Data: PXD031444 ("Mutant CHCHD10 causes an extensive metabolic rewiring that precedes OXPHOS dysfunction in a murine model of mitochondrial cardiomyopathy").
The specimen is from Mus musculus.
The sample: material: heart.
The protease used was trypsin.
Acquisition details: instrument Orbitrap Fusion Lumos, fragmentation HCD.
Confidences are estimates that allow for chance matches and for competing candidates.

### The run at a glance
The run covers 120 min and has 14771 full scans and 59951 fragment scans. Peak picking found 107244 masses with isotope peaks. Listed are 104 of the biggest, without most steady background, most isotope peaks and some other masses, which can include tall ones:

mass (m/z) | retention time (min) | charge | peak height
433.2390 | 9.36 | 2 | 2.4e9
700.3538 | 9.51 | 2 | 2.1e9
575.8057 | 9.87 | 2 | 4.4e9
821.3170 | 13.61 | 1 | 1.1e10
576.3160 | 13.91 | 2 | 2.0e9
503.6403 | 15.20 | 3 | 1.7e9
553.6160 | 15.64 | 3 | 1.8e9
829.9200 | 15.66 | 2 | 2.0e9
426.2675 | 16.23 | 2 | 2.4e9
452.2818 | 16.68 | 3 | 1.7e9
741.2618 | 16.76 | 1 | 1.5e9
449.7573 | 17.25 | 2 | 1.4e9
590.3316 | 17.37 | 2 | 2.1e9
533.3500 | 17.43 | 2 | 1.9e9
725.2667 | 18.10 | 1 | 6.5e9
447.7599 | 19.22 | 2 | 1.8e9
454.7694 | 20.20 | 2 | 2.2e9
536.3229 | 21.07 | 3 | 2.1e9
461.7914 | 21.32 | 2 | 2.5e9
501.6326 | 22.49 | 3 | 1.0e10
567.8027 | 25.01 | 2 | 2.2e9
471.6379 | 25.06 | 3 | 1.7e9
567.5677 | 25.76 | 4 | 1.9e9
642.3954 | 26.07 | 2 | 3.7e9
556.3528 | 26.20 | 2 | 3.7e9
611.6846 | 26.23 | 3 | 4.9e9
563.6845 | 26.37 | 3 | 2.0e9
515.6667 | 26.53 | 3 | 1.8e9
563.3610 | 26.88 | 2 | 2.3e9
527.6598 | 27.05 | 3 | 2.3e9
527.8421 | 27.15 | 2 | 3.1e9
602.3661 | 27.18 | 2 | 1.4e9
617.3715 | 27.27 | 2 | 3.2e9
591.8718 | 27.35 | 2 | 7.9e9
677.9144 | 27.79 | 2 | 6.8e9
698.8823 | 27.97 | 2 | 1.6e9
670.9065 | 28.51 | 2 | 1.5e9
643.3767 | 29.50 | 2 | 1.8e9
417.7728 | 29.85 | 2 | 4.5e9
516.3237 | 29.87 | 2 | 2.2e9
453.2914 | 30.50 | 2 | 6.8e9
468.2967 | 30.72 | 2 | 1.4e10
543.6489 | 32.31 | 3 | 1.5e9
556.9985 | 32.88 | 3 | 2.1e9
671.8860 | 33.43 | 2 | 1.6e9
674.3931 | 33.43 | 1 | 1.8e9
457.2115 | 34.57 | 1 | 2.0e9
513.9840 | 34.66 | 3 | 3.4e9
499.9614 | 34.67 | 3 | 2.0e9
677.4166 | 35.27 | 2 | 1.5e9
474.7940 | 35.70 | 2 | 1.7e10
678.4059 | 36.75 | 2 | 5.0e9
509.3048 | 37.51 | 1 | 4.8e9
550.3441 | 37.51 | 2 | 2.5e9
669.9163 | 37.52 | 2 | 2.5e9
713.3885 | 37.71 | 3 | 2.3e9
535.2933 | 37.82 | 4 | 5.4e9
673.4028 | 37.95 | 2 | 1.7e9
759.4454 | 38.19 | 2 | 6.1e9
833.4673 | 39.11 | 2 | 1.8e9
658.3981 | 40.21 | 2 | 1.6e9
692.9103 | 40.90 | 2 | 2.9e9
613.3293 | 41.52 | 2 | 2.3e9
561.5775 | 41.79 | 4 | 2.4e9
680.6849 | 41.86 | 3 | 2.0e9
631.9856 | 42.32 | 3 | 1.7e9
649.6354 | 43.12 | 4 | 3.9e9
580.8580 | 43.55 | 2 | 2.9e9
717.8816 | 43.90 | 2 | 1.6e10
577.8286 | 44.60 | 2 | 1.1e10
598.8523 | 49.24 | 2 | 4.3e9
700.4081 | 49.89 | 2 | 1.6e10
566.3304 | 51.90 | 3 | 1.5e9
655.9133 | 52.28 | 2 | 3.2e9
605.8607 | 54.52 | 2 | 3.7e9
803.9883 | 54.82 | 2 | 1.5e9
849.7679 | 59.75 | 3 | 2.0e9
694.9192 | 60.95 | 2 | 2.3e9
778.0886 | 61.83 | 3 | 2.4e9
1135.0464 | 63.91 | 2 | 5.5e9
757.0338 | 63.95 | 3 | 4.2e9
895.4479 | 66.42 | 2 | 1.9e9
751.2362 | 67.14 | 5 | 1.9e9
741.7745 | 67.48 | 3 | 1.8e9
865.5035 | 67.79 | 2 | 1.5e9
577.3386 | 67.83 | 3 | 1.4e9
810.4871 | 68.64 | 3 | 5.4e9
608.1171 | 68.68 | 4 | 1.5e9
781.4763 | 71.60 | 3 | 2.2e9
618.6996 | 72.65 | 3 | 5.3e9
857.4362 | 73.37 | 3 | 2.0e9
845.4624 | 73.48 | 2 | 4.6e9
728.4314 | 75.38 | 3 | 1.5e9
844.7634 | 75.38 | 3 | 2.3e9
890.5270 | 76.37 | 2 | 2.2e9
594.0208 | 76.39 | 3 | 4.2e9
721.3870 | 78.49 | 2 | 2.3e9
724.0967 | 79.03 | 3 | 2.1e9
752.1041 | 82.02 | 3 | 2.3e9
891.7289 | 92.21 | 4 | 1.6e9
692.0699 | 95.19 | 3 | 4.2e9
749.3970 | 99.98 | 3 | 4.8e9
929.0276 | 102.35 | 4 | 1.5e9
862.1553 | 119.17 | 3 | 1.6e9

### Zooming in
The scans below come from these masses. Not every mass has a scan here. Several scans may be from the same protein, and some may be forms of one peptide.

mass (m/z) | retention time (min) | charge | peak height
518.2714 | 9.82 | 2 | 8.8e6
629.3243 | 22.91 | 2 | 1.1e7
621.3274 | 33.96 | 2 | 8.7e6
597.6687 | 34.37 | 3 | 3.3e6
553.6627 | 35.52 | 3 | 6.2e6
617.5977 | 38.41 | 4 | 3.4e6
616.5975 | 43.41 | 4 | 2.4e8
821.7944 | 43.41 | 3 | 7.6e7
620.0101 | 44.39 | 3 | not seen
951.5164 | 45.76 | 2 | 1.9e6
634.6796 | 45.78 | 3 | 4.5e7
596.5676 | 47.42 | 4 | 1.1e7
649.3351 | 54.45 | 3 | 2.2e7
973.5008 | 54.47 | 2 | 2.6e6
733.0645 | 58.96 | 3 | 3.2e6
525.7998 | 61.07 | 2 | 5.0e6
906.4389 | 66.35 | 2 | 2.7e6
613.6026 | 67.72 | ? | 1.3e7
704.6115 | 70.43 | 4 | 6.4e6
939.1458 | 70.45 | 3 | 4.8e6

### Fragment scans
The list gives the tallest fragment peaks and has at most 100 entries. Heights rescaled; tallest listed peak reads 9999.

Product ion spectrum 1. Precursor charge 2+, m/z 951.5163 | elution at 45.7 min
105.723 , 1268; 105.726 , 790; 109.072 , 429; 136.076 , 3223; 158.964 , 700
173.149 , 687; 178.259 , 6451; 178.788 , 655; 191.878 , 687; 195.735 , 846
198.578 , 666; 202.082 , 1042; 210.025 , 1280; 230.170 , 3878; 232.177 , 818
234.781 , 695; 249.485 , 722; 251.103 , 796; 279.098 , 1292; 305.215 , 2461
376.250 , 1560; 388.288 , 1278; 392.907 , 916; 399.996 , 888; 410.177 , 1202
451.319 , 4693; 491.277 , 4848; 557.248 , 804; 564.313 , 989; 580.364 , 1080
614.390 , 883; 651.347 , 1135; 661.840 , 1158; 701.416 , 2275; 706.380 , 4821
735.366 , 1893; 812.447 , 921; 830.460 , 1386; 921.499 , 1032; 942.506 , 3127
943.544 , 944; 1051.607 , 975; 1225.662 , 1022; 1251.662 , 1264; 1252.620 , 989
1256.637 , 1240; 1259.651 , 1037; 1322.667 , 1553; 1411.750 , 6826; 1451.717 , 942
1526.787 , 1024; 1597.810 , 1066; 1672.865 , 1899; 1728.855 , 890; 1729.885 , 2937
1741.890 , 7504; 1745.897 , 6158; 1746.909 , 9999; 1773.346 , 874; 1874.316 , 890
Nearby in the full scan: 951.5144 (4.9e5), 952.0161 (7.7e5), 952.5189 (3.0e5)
Proposed peptide: [TMTpro]-ADWSSLSRDEK[TMTpro]
Match probability: 0.99
From: Cytochrome c oxidase subunit 4 isoform 1, mitochondrial (Cox4i1, P19783)
Identified fragments: 305.215 [whole tag], 376.250 [b1], 451.319 [y1], 491.277 [b2], 580.364 [y2], 661.840 [b9^2], 706.380 [y9^2], 921.499 [y5-NH3], 942.506 [precursor-H2O^2], 1051.607 [y6], 1225.662 [y8], 1322.667 [b9], 1411.750 [y9], 1451.717 [b10], 1526.787 [y10]

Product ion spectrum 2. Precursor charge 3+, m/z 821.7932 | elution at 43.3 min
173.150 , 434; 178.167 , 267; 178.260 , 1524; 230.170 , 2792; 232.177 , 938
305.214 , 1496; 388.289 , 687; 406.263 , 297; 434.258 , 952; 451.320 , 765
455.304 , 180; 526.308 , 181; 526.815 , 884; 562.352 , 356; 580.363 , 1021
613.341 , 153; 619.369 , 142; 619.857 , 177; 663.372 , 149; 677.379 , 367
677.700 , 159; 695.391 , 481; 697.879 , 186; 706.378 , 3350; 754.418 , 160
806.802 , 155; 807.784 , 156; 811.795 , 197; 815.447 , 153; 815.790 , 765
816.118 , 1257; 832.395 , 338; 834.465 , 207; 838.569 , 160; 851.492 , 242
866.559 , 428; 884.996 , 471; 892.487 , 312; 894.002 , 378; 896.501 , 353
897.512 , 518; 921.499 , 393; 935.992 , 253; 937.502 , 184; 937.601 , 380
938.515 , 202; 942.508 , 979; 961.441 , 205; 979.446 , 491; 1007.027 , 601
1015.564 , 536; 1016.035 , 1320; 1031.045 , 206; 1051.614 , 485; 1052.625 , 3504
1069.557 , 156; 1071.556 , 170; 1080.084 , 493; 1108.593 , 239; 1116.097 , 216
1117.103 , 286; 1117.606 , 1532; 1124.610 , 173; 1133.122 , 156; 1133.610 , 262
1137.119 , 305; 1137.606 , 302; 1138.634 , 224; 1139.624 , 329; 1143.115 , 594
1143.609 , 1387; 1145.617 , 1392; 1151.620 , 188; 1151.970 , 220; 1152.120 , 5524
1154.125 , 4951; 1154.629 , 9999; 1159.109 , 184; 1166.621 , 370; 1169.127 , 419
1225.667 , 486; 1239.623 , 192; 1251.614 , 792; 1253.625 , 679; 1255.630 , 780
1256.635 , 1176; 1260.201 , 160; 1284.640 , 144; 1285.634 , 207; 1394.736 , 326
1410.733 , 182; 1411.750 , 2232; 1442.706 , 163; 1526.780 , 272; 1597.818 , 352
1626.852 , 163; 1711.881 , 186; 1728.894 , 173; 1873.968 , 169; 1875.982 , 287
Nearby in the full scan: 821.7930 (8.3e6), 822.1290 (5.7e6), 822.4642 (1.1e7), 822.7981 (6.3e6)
Against scan 1, the neutral mass is about 561.34 Da heavier. Shared peaks include that scan's y1, y2, y6, y8, y9, y9^2 and y10. Moved by the same mass, divided by the ion's charge: scan 1's b1 to 937.601 (b3 here), b2 to 1052.625 (b4 here), b9^2 to 942.508 (b11^2 here).
Proposed peptide: [TMTpro]-EK[TMTpro]ADWSSLSRDEK[TMTpro]
Match probability: 0.99
From: Cytochrome c oxidase subunit 4 isoform 1, mitochondrial (Cox4i1, P19783)
Identified fragments: 305.214 [whole tag], 406.263 [a1], 434.258 [b1], 451.320 [y1], 526.308 [y6^2], 526.815 [b4^2], 562.352 [y2-H2O], 580.363 [y2], 613.341 [y8^2], 619.857 [b5^2], 663.372 [b6^2], 677.379 [y3-H2O], 695.391 [y3], 697.879 [b7-H2O^2], 706.378 [y9^2], 754.418 [b8-H2O^2], 815.790 [precursor-H2O^3], 816.118 [precursor-NH3^3], 834.465 [y4-NH3], 838.569 [a2], 851.492 [y4], 866.559 [b2], 884.996 [b10^2], 921.499 [y5-NH3], 937.601 [b3], 938.515 [y5], 942.508 [b11^2], 1007.027 [b12^2], 1015.564 [y12^2], 1051.614 [y6], 1052.625 [b4], 1138.634 [y7], 1225.667 [y8], 1411.750 [y9], 1526.780 [y10], 1597.818 [y11]

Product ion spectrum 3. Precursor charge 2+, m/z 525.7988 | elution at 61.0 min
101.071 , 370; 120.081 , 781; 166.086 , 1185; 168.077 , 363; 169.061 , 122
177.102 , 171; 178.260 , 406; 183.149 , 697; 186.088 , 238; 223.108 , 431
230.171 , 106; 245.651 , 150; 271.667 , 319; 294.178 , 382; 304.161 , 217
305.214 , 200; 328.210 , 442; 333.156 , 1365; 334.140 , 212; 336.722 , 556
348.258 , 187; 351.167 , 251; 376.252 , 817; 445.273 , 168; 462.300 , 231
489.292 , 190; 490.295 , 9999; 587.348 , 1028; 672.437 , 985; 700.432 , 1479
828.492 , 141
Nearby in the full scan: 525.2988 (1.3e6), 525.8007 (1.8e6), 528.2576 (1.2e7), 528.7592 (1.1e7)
Proposed peptide: [TMTpro]-ANPIQGF
Match probability: 0.99
From: Cytochrome c oxidase subunit 4 isoform 1, mitochondrial (Cox4i1, P19783)
Identified fragments: 101.071 [immonium Q], 120.081 [immonium F], 166.086 [y1], 186.088 [internal QG], 223.108 [y2], 305.214 [whole tag], 333.156 [y3-H2O], 334.140 [y3-NH3], 348.258 [a1], 351.167 [y3], 376.252 [b1], 462.300 [a2], 490.295 [b2], 587.348 [b3], 672.437 [a4], 700.432 [b4], 828.492 [b5]

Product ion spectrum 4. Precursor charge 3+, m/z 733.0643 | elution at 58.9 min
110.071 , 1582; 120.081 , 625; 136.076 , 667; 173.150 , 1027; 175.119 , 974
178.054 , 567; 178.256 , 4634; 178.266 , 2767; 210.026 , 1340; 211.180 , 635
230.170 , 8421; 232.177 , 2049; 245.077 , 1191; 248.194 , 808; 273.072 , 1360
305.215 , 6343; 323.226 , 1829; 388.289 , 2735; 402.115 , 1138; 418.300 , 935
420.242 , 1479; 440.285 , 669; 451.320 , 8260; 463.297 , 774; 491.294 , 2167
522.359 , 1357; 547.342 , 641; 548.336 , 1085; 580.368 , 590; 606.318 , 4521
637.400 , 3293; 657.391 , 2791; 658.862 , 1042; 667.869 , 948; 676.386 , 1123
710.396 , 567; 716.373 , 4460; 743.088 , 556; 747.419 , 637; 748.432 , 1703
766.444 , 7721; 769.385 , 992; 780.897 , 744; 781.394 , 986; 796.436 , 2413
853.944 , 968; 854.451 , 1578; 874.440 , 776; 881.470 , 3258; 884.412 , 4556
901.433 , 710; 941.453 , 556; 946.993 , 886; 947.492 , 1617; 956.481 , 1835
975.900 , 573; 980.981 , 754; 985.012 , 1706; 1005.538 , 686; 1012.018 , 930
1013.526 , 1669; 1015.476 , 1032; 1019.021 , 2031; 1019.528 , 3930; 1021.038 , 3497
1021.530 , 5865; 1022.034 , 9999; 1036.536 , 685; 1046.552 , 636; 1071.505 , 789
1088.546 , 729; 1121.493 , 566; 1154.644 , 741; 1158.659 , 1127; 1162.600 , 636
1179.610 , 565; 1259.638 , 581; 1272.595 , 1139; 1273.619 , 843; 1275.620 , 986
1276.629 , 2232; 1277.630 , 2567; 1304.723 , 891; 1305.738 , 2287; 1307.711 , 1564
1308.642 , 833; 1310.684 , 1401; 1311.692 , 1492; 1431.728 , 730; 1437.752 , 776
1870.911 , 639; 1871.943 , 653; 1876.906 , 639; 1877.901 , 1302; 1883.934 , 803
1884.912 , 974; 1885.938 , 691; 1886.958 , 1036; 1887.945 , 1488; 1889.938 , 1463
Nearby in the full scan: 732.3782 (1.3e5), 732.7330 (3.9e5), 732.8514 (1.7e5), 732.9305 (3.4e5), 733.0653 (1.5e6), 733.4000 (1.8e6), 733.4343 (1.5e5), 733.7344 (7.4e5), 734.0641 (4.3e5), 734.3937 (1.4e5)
Proposed peptide: [TMTpro]-WDYDK[TMTpro]N[Deamidated]EWK[TMTpro]
Match probability: 0.99
From: Cytochrome c oxidase subunit 4 isoform 1, mitochondrial (Cox4i1, P19783)
Identified fragments: 136.076 [immonium Y], 305.215 [whole tag], 451.320 [y1], 463.297 [a1], 491.294 [b1], 606.318 [b2], 637.400 [y2], 657.391 [y5^2], 658.862 [b5^2], 716.373 [b6^2], 748.432 [y3-H2O], 766.444 [y3], 769.385 [b3], 780.897 [b7^2], 781.394 [b7^2 iso1], 796.436 [y7^2], 853.944 [y8^2], 854.451 [y8^2 iso1], 881.470 [y4], 884.412 [b4]

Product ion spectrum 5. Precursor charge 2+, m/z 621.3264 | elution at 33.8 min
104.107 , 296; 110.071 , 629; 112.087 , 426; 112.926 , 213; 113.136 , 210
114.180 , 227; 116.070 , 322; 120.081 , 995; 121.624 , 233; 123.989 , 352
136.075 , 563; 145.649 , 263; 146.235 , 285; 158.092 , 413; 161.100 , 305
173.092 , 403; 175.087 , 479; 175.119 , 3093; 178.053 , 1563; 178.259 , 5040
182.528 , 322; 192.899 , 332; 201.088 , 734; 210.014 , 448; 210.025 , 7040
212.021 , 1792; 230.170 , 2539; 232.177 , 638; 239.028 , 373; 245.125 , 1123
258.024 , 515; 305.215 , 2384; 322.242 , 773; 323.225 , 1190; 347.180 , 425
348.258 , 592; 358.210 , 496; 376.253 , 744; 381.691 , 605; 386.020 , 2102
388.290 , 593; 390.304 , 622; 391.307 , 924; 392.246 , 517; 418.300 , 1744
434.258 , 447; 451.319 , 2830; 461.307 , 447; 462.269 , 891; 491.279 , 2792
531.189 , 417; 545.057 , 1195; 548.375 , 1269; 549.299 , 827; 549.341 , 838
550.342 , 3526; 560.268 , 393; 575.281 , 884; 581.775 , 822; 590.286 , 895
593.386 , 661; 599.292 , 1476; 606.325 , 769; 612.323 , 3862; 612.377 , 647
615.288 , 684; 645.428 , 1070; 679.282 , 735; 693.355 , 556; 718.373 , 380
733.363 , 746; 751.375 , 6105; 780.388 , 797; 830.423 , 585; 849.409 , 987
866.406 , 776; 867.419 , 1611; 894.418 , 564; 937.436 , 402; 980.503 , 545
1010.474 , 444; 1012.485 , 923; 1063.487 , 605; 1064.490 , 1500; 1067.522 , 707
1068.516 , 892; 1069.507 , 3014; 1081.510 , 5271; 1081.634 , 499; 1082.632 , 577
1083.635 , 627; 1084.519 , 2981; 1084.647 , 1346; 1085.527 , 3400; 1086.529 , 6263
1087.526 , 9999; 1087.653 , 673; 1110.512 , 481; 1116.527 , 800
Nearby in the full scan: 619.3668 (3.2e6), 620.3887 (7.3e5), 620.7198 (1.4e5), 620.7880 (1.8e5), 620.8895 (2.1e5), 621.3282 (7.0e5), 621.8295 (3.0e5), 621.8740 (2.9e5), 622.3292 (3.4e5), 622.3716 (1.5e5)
Relative to scan 1, the neutral mass is about 660.38 Da lighter. Shared peaks include that scan's b1 and b2. Shifted by that mass: scan 1's y9 to 751.375 (y6 here), y10 to 866.406 (y7 here).
Proposed peptide: [TMTpro]-ADW[Oxidation]SSLSR
Match probability: 0.90
From: Cytochrome c oxidase subunit 4 isoform 1, mitochondrial (Cox4i1, P19783)
Identified fragments: 112.087 [immonium R-NH3], 158.092 [y1-NH3], 175.119 [y1], 245.125 [y2-NH3], 305.215 [whole tag], 348.258 [a1], 358.210 [y3-NH3], 376.253 [b1], 462.269 [y4], 491.279 [b2], 549.299 [y5], 612.323 [precursor-H2O^2], 693.355 [b3], 733.363 [y6-H2O], 751.375 [y6], 780.388 [b4], 849.409 [b5-H2O], 866.406 [y7], 867.419 [b5], 980.503 [b6]

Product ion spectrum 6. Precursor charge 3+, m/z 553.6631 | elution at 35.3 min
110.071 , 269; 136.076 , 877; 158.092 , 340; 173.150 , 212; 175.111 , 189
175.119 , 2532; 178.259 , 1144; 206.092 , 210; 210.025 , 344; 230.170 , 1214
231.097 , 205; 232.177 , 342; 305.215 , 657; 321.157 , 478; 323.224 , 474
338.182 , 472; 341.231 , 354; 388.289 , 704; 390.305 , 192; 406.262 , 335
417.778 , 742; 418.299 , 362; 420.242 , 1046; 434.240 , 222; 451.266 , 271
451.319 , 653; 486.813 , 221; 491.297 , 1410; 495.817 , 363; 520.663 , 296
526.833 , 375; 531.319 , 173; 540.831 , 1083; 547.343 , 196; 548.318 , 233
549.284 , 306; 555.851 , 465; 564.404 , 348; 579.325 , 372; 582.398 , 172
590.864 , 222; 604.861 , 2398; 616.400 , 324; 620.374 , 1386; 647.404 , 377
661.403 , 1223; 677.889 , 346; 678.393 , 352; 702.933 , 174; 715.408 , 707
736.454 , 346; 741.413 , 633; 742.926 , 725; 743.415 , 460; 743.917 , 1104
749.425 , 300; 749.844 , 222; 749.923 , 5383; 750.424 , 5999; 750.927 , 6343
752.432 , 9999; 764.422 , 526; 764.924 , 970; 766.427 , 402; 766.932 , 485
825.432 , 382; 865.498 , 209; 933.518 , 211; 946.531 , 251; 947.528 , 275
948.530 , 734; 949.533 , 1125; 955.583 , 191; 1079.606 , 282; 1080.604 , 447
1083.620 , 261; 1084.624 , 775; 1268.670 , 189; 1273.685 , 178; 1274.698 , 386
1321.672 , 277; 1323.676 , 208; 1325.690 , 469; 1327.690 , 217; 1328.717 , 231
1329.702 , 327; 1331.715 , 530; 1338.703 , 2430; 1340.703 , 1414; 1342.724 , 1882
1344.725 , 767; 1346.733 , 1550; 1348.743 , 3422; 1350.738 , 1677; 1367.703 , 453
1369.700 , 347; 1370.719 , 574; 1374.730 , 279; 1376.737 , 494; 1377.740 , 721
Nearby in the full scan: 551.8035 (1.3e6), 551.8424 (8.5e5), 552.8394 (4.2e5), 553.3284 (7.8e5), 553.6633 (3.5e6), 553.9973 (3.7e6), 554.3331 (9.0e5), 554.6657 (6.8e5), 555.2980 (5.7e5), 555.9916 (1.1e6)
Proposed peptide: [TMTpro]-DEK[TMTpro]VQLYR
Match probability: 0.99
From: Cytochrome c oxidase subunit 4 isoform 1, mitochondrial (Cox4i1, P19783)
Identified fragments: 136.076 [immonium Y], 158.092 [y1-NH3], 175.119 [y1], 305.215 [whole tag], 321.157 [y2-NH3], 338.182 [y2], 420.242 [b1], 434.240 [y3-NH3], 451.266 [y3], 491.297 [b3^2], 540.831 [b4^2], 547.343 [y6-NH3^2], 549.284 [b2], 555.851 [y6^2], 579.325 [y4], 604.861 [b5^2], 620.374 [y7^2], 661.403 [b6^2], 678.393 [y5]

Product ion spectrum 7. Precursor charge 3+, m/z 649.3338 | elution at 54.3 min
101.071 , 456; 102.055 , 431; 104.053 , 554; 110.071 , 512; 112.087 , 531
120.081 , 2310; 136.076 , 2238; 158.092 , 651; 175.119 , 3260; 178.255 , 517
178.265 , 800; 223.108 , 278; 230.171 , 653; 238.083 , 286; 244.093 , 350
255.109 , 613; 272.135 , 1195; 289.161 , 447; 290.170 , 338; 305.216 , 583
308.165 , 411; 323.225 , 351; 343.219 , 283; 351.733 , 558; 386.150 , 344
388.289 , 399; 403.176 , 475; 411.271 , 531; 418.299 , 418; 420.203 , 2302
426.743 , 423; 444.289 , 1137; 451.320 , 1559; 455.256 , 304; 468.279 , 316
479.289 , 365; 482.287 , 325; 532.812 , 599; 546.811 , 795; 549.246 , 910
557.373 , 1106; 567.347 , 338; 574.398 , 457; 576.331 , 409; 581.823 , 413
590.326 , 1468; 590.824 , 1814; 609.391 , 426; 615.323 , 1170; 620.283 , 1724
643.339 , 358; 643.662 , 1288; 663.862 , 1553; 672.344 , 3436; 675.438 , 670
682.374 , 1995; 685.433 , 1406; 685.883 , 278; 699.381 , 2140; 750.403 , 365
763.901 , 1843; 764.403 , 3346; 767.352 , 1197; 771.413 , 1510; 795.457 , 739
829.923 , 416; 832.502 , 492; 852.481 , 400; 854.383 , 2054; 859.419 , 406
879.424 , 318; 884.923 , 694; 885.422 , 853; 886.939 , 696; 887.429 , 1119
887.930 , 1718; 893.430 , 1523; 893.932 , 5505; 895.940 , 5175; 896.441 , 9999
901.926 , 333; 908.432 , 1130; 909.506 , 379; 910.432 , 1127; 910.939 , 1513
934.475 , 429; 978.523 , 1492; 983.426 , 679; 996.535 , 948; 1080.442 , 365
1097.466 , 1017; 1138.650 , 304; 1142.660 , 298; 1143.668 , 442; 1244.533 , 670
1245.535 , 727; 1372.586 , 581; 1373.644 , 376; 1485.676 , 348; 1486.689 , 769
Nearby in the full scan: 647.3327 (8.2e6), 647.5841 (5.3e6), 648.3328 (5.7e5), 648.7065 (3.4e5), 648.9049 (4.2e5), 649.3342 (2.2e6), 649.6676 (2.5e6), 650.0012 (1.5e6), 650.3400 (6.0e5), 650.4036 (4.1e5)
Proposed peptide: [TMTpro]-RIQFNESFAEMNR
Match probability: 0.99
From: Cytochrome c oxidase subunit 4 isoform 1, mitochondrial (Cox4i1, P19783)
Identified fragments: 101.071 [immonium Q], 102.055 [immonium E], 104.053 [immonium M], 112.087 [immonium R-NH3], 120.081 [immonium F], 158.092 [y1-NH3], 175.119 [y1], 272.135 [y2-NH3], 289.161 [y2], 305.216 [whole tag], 343.219 [b3-NH3^2], 351.733 [b3^2], 403.176 [y3-NH3], 420.203 [y3], 482.287 [b5^2], 546.811 [b6^2], 549.246 [y4], 557.373 [b2-NH3], 574.398 [b2], 590.326 [b7^2], 590.824 [b7^2 iso1], 620.283 [y5], 643.662 [precursor-NH3^3], 663.862 [b8^2], 685.433 [b3-NH3], 699.381 [b9^2], 763.901 [b10^2], 764.403 [b10^2 iso1], 767.352 [y6], 832.502 [b4-NH3], 854.383 [y7], 983.426 [y8], 1080.442 [y9-NH3], 1097.466 [y9], 1244.533 [y10], 1245.535 [y10 iso1], 1372.586 [y11], 1485.676 [y12]

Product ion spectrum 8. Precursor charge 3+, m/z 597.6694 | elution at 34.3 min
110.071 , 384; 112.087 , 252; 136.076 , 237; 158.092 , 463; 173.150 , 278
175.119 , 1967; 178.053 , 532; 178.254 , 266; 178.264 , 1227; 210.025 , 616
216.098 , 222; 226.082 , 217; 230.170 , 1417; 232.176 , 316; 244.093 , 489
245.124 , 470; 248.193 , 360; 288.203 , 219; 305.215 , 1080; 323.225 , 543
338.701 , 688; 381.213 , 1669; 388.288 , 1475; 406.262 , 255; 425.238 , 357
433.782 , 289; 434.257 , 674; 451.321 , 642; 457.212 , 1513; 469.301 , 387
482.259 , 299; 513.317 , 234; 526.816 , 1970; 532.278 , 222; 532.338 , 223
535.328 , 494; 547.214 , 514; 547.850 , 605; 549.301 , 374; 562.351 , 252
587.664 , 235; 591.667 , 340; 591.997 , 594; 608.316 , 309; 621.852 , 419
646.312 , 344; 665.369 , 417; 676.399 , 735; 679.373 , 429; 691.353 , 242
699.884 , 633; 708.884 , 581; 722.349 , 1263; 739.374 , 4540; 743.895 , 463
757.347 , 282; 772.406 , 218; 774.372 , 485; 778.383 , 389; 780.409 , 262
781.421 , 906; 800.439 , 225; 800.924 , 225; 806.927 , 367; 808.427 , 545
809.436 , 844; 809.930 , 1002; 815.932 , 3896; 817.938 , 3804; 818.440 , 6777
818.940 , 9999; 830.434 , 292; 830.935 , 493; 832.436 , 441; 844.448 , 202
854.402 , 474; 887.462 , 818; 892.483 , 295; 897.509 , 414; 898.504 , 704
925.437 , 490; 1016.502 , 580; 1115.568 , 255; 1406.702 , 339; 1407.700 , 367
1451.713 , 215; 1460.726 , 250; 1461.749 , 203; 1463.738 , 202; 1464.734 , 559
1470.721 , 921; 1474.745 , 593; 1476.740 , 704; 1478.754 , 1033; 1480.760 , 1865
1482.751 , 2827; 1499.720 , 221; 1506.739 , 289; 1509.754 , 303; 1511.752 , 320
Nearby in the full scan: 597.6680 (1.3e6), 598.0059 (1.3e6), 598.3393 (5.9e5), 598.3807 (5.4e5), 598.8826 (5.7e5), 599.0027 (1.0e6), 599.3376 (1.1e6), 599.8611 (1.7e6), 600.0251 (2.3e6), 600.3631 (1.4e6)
Relative to scan 2, the neutral mass is about 672.37 Da lighter. Shared peaks include that scan's b1 and b4^2. Moved by the same mass, divided by the ion's charge: that scan's y9 to 739.374 (y6 here), y10 to 854.402 (y7 here), y11 to 925.437 (y8 here), y12^2 to 679.373 (y9^2 here).
Proposed peptide: [TMTpro]-EK[TMTpro]ADW[Trp->Kynurenin]SSLSR
Match probability: 0.90
From: Cytochrome c oxidase subunit 4 isoform 1, mitochondrial (Cox4i1, P19783)
Identified fragments: 112.087 [immonium R-NH3], 158.092 [y1-NH3], 175.119 [y1], 245.124 [y2-NH3], 305.215 [whole tag], 406.262 [a1], 433.782 [b2^2], 434.257 [b1], 469.301 [b3^2], 526.816 [b4^2], 532.278 [y5-NH3], 549.301 [y5], 591.667 [precursor-H2O^3], 591.997 [precursor-NH3^3], 621.852 [b5^2], 665.369 [b6^2], 679.373 [y9^2], 699.884 [b7-H2O^2], 708.884 [b7^2], 722.349 [y6-NH3], 739.374 [y6], 854.402 [y7], 925.437 [y8]

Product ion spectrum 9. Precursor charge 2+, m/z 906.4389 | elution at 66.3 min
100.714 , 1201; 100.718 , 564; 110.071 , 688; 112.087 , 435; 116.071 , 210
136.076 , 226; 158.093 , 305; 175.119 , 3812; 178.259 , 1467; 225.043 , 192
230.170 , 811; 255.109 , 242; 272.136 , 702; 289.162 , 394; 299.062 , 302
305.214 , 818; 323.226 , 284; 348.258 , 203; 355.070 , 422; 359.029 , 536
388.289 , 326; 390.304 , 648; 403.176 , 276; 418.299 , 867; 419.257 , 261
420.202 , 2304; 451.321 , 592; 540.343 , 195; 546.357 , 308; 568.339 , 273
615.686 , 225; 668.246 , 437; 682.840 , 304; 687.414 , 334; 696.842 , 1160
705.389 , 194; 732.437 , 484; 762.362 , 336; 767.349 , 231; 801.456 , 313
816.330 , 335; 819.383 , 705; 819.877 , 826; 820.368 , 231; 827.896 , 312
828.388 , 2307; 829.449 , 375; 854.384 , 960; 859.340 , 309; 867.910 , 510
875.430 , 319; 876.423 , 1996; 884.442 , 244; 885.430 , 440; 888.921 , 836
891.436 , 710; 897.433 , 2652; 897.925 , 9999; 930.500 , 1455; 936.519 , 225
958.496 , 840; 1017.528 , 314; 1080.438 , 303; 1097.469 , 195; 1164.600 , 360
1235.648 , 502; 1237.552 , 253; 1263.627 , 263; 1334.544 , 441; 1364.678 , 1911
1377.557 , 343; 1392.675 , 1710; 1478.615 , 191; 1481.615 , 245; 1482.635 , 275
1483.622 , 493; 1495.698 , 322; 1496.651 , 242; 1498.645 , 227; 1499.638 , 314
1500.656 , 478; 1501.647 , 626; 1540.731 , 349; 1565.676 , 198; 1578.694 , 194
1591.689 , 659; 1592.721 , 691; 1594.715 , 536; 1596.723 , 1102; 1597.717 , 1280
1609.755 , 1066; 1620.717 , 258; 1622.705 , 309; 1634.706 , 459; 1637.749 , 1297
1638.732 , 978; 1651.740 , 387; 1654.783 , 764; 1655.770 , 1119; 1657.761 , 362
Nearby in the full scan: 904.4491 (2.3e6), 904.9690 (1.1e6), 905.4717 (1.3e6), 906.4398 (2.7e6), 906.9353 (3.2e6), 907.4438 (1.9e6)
Proposed peptide: none found

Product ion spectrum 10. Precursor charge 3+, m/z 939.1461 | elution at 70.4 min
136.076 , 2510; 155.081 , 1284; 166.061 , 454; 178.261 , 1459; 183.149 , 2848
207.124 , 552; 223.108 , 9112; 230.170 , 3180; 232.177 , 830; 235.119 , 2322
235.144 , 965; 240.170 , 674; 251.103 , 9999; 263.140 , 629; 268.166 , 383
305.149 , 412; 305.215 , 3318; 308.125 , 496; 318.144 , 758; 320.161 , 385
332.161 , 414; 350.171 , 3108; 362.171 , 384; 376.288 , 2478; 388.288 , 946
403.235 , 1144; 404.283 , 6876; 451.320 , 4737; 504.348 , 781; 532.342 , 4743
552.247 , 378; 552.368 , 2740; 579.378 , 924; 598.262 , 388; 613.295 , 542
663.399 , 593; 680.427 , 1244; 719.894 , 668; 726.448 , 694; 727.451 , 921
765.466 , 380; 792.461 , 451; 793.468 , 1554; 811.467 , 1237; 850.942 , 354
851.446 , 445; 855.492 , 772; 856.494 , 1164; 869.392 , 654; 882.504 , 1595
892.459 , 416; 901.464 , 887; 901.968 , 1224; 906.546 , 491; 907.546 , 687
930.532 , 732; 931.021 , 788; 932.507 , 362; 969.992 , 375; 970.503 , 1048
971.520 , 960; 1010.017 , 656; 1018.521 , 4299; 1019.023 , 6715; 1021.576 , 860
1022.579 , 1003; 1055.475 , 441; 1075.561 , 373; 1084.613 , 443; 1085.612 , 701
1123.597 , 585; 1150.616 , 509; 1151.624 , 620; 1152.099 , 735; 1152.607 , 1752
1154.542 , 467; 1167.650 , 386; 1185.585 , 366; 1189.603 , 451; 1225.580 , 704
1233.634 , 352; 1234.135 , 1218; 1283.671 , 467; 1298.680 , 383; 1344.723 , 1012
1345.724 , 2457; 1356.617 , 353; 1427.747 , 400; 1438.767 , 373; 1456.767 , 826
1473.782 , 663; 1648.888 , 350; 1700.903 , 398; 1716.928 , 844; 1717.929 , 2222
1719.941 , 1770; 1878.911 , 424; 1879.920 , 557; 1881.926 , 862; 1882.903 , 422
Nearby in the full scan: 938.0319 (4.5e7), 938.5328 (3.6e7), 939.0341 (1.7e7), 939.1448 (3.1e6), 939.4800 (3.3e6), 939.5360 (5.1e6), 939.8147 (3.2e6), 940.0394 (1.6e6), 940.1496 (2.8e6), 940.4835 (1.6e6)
Proposed peptide: SYVYGPIPHTFDRDWVAMQTK[TMTpro]
Match probability: 0.99
From: Cytochrome c oxidase subunit 4 isoform 1, mitochondrial (Cox4i1, P19783)
Identified fragments: 136.076 [immonium Y], 223.108 [a2], 251.103 [b2], 268.166 [internal GPI], 305.215 [whole tag], 318.144 [internal YGP], 320.161 [internal VYG], 332.161 [b3-H2O], 350.171 [b3], 451.320 [y1], 552.247 [b5-H2O], 552.368 [y2], 598.262 [internal PHTFD], 663.399 [y3-NH3], 680.427 [y3], 719.894 [y9^2], 811.467 [y4], 850.942 [y11^2], 851.446 [y11^2 iso1], 882.504 [y5], 892.459 [y12-H2O^2], 901.464 [y12^2], 901.968 [y12^2 iso1], 969.992 [y13^2], 1010.017 [y14-NH3^2], 1018.521 [y14^2], 1019.023 [y14^2 iso1], 1123.597 [y16^2], 1150.616 [y7-NH3], 1151.624 [y7-NH3 iso1], 1152.099 [y17^2], 1152.607 [y17^2 iso1], 1167.650 [y7], 1233.634 [y18^2]

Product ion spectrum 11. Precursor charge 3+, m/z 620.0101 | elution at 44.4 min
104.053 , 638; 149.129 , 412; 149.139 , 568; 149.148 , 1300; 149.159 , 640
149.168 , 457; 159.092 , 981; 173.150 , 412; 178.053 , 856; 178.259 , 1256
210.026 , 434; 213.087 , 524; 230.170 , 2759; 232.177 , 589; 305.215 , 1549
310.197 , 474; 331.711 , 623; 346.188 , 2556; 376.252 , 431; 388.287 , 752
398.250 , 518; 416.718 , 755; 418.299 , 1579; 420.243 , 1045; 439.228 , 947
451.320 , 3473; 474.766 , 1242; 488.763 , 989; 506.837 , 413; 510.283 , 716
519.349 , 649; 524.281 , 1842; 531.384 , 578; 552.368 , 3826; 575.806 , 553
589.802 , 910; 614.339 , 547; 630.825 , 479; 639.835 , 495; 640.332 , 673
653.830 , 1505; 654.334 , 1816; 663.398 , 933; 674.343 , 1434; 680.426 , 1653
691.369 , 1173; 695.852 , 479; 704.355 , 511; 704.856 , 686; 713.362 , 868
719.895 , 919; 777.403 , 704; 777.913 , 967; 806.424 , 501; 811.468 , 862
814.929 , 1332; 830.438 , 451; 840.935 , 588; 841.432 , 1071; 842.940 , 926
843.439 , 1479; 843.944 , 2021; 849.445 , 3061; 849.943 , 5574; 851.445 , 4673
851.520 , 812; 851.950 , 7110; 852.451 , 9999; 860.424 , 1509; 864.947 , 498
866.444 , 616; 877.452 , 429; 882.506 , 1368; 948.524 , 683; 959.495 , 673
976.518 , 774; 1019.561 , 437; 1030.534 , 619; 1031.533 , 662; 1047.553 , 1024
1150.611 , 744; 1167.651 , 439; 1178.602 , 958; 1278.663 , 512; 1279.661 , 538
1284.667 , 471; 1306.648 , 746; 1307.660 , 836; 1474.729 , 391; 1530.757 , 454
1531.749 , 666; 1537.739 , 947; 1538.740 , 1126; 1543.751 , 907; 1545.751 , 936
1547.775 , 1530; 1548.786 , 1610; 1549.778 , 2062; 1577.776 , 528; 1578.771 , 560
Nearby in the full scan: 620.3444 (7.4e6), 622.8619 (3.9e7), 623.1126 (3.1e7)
Compared with scan 10, the neutral mass is about 957.41 Da lighter. Recurring here: scan 10's y1, y2, y3, y4, y5, y7 and y9^2.
Proposed peptide: [TMTpro]-DRDWVAMQTK[TMTpro]
Match probability: 0.99
From: Cytochrome c oxidase subunit 4 isoform 1, mitochondrial (Cox4i1, P19783)
Identified fragments: 104.053 [immonium M], 159.092 [immonium W], 305.215 [whole tag], 331.711 [y3-H2O^2], 346.188 [b3^2], 420.243 [b1], 439.228 [b4^2], 451.320 [y1], 488.763 [b5^2], 524.281 [b6^2], 552.368 [y2], 589.802 [b7^2], 614.339 [precursor-NH3^3], 653.830 [b8^2], 654.334 [b8^2 iso1], 663.398 [y3-NH3], 674.343 [b3-NH3], 680.426 [y3], 691.369 [b3], 704.355 [b9^2], 704.856 [b9^2 iso1], 719.895 [y9^2], 811.468 [y4], 860.424 [b4-NH3], 877.452 [b4], 882.506 [y5], 948.524 [a5], 959.495 [b5-NH3], 976.518 [b5], 1019.561 [a6], 1030.534 [b6-NH3], 1031.533 [b6-NH3 iso1], 1047.553 [b6], 1167.651 [y7], 1178.602 [b7], 1278.663 [a8], 1279.661 [a8 iso1], 1306.648 [b8], 1307.660 [b8 iso1]

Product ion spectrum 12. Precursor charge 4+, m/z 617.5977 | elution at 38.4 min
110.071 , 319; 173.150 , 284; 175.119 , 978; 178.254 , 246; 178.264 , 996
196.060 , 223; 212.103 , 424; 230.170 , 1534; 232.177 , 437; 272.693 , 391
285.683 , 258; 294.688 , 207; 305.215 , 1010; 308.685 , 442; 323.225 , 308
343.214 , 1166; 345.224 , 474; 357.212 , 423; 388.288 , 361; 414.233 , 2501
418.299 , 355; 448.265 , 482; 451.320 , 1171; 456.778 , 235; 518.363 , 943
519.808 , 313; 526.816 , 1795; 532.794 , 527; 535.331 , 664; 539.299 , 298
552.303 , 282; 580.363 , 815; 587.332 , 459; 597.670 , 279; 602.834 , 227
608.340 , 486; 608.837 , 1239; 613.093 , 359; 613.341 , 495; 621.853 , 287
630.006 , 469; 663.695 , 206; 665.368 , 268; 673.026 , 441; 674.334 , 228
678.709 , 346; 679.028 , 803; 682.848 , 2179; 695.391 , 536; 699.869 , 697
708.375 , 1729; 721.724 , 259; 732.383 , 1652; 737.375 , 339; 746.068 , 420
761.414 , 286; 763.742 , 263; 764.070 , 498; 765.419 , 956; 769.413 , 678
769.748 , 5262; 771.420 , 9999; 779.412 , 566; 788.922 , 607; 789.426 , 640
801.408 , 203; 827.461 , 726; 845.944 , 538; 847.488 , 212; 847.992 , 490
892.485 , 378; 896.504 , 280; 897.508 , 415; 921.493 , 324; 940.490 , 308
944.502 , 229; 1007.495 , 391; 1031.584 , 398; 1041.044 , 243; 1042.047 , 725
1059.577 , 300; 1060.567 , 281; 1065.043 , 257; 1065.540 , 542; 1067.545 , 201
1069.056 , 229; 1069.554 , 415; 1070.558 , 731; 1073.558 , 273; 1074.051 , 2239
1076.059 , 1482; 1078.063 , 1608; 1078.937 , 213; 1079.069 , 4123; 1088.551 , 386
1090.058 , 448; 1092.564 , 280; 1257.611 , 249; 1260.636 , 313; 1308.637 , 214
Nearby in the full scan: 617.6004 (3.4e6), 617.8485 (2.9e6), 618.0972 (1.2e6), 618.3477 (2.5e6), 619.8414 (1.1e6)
Proposed peptide: [TMTpro]-EK[TMTpro]ADW[Trp->Kynurenin]SSLSRDEK[TMTpro]
Match probability: 0.40
Not ruled out: something unlisted 0.60
From: Cytochrome c oxidase subunit 4 isoform 1, mitochondrial (Cox4i1, P19783), if the peptide is right
Identified fragments: 305.215 [whole tag], 451.320 [y1], 526.816 [b4^2], 580.363 [y2], 613.093 [precursor-H2O^4], 613.341 [y8^2], 621.853 [b5^2], 630.006 [b11^3], 665.368 [b6^2], 673.026 [b12^3], 678.709 [y12^3], 695.391 [y3], 708.375 [y9^2], 765.419 [b8^2], 801.408 [y11^2], 921.493 [y5-NH3], 944.502 [b11^2]

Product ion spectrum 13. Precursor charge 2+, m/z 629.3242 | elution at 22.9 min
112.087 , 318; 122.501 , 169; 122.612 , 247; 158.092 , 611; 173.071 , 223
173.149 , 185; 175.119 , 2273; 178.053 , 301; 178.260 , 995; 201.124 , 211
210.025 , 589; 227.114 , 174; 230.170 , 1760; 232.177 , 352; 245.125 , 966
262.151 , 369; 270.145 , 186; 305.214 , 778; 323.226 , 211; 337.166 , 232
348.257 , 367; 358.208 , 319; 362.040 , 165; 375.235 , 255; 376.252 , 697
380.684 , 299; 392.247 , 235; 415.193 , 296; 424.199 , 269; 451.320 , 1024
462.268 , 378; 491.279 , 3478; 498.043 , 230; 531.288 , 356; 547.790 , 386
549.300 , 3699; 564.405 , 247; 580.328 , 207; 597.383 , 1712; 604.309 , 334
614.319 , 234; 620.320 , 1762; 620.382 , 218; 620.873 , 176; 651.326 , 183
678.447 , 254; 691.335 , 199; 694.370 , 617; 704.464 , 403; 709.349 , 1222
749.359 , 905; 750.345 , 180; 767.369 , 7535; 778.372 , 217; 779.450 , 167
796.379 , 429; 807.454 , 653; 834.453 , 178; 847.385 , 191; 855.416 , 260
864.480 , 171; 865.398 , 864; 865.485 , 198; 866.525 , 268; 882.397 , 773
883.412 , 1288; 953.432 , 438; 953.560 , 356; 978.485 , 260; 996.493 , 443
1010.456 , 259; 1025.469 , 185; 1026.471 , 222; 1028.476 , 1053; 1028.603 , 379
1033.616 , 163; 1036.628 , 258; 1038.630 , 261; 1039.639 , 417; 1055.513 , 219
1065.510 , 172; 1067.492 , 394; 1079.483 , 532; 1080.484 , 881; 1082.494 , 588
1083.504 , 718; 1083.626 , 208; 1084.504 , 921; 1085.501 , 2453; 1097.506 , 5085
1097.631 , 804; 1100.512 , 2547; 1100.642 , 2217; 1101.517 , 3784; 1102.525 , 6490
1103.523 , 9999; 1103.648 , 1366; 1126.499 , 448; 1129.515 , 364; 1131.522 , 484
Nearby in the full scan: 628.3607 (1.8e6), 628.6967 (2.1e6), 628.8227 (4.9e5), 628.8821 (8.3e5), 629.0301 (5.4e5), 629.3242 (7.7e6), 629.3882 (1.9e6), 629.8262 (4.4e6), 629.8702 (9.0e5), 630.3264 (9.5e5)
Compared with scan 5, the neutral mass is about 16.00 Da heavier. Shared peaks include scan 5's b1, b2, y1, y4 and y5. Shifted by that mass: scan 5's b3 to 709.349, b4 to 796.379, b5 to 883.412, b6 to 996.493, y6 to 767.369.
Proposed peptide: [TMTpro]-ADW[Dioxidation]SSLSR
Match probability: 0.90
From: Cytochrome c oxidase subunit 4 isoform 1, mitochondrial (Cox4i1, P19783)
Identified fragments: 112.087 [immonium R-NH3], 158.092 [y1-NH3], 175.119 [y1], 245.125 [y2-NH3], 262.151 [y2], 305.214 [whole tag], 348.257 [a1], 358.208 [y3-NH3], 375.235 [y3], 376.252 [b1], 462.268 [y4], 491.279 [b2], 531.288 [y5-H2O], 549.300 [y5], 620.320 [precursor-H2O^2], 691.335 [b3-H2O], 709.349 [b3], 749.359 [y6-H2O], 750.345 [y6-NH3], 767.369 [y6], 778.372 [b4-H2O], 796.379 [b4], 855.416 [a5], 865.398 [b5-H2O], 882.397 [y7], 883.412 [b5], 978.485 [b6-H2O], 996.493 [b6], 1065.510 [b7-H2O]

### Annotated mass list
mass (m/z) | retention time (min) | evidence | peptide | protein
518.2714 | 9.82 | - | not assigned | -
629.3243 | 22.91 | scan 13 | [TMTpro]-ADW[Dioxidation]SSLSR | Cox4i1
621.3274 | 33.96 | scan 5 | [TMTpro]-ADW[Oxidation]SSLSR | Cox4i1
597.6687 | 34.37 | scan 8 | [TMTpro]-EK[TMTpro]ADW[Trp->Kynurenin]SSLSR | Cox4i1
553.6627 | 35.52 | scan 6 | [TMTpro]-DEK[TMTpro]VQLYR | Cox4i1
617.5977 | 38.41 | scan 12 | [TMTpro]-EK[TMTpro]ADW[Trp->Kynurenin]SSLSRDEK[TMTpro] (only a guess) | Cox4i1, if the peptide is right
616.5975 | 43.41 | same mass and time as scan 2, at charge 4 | [TMTpro]-EK[TMTpro]ADWSSLSRDEK[TMTpro] | Cox4i1
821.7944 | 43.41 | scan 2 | [TMTpro]-EK[TMTpro]ADWSSLSRDEK[TMTpro] | Cox4i1
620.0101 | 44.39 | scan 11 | [TMTpro]-DRDWVAMQTK[TMTpro] | Cox4i1
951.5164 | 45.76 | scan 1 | [TMTpro]-ADWSSLSRDEK[TMTpro] | Cox4i1
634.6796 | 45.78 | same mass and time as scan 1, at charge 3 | [TMTpro]-ADWSSLSRDEK[TMTpro] | Cox4i1
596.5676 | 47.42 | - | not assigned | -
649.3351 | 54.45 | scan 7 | [TMTpro]-RIQFNESFAEMNR | Cox4i1
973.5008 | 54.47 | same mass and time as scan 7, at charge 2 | [TMTpro]-RIQFNESFAEMNR | Cox4i1
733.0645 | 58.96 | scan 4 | [TMTpro]-WDYDK[TMTpro]N[Deamidated]EWK[TMTpro] | Cox4i1
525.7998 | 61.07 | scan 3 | [TMTpro]-ANPIQGF | Cox4i1
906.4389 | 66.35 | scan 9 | not assigned | -
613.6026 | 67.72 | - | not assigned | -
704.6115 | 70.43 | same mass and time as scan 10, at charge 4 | SYVYGPIPHTFDRDWVAMQTK[TMTpro] | Cox4i1
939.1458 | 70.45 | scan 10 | SYVYGPIPHTFDRDWVAMQTK[TMTpro] | Cox4i1

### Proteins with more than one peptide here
- Scans 1, 2, 3, 4, 5, 6, 7, 8, 10, 11 and 13: 10 peptides of Cytochrome c oxidase subunit 4 isoform 1, mitochondrial (Cox4i1, P19783). These scans cover residues 66-95, 123-143, 150-156 and 160-168 of its 169 residues. Scan 12 may belong here too.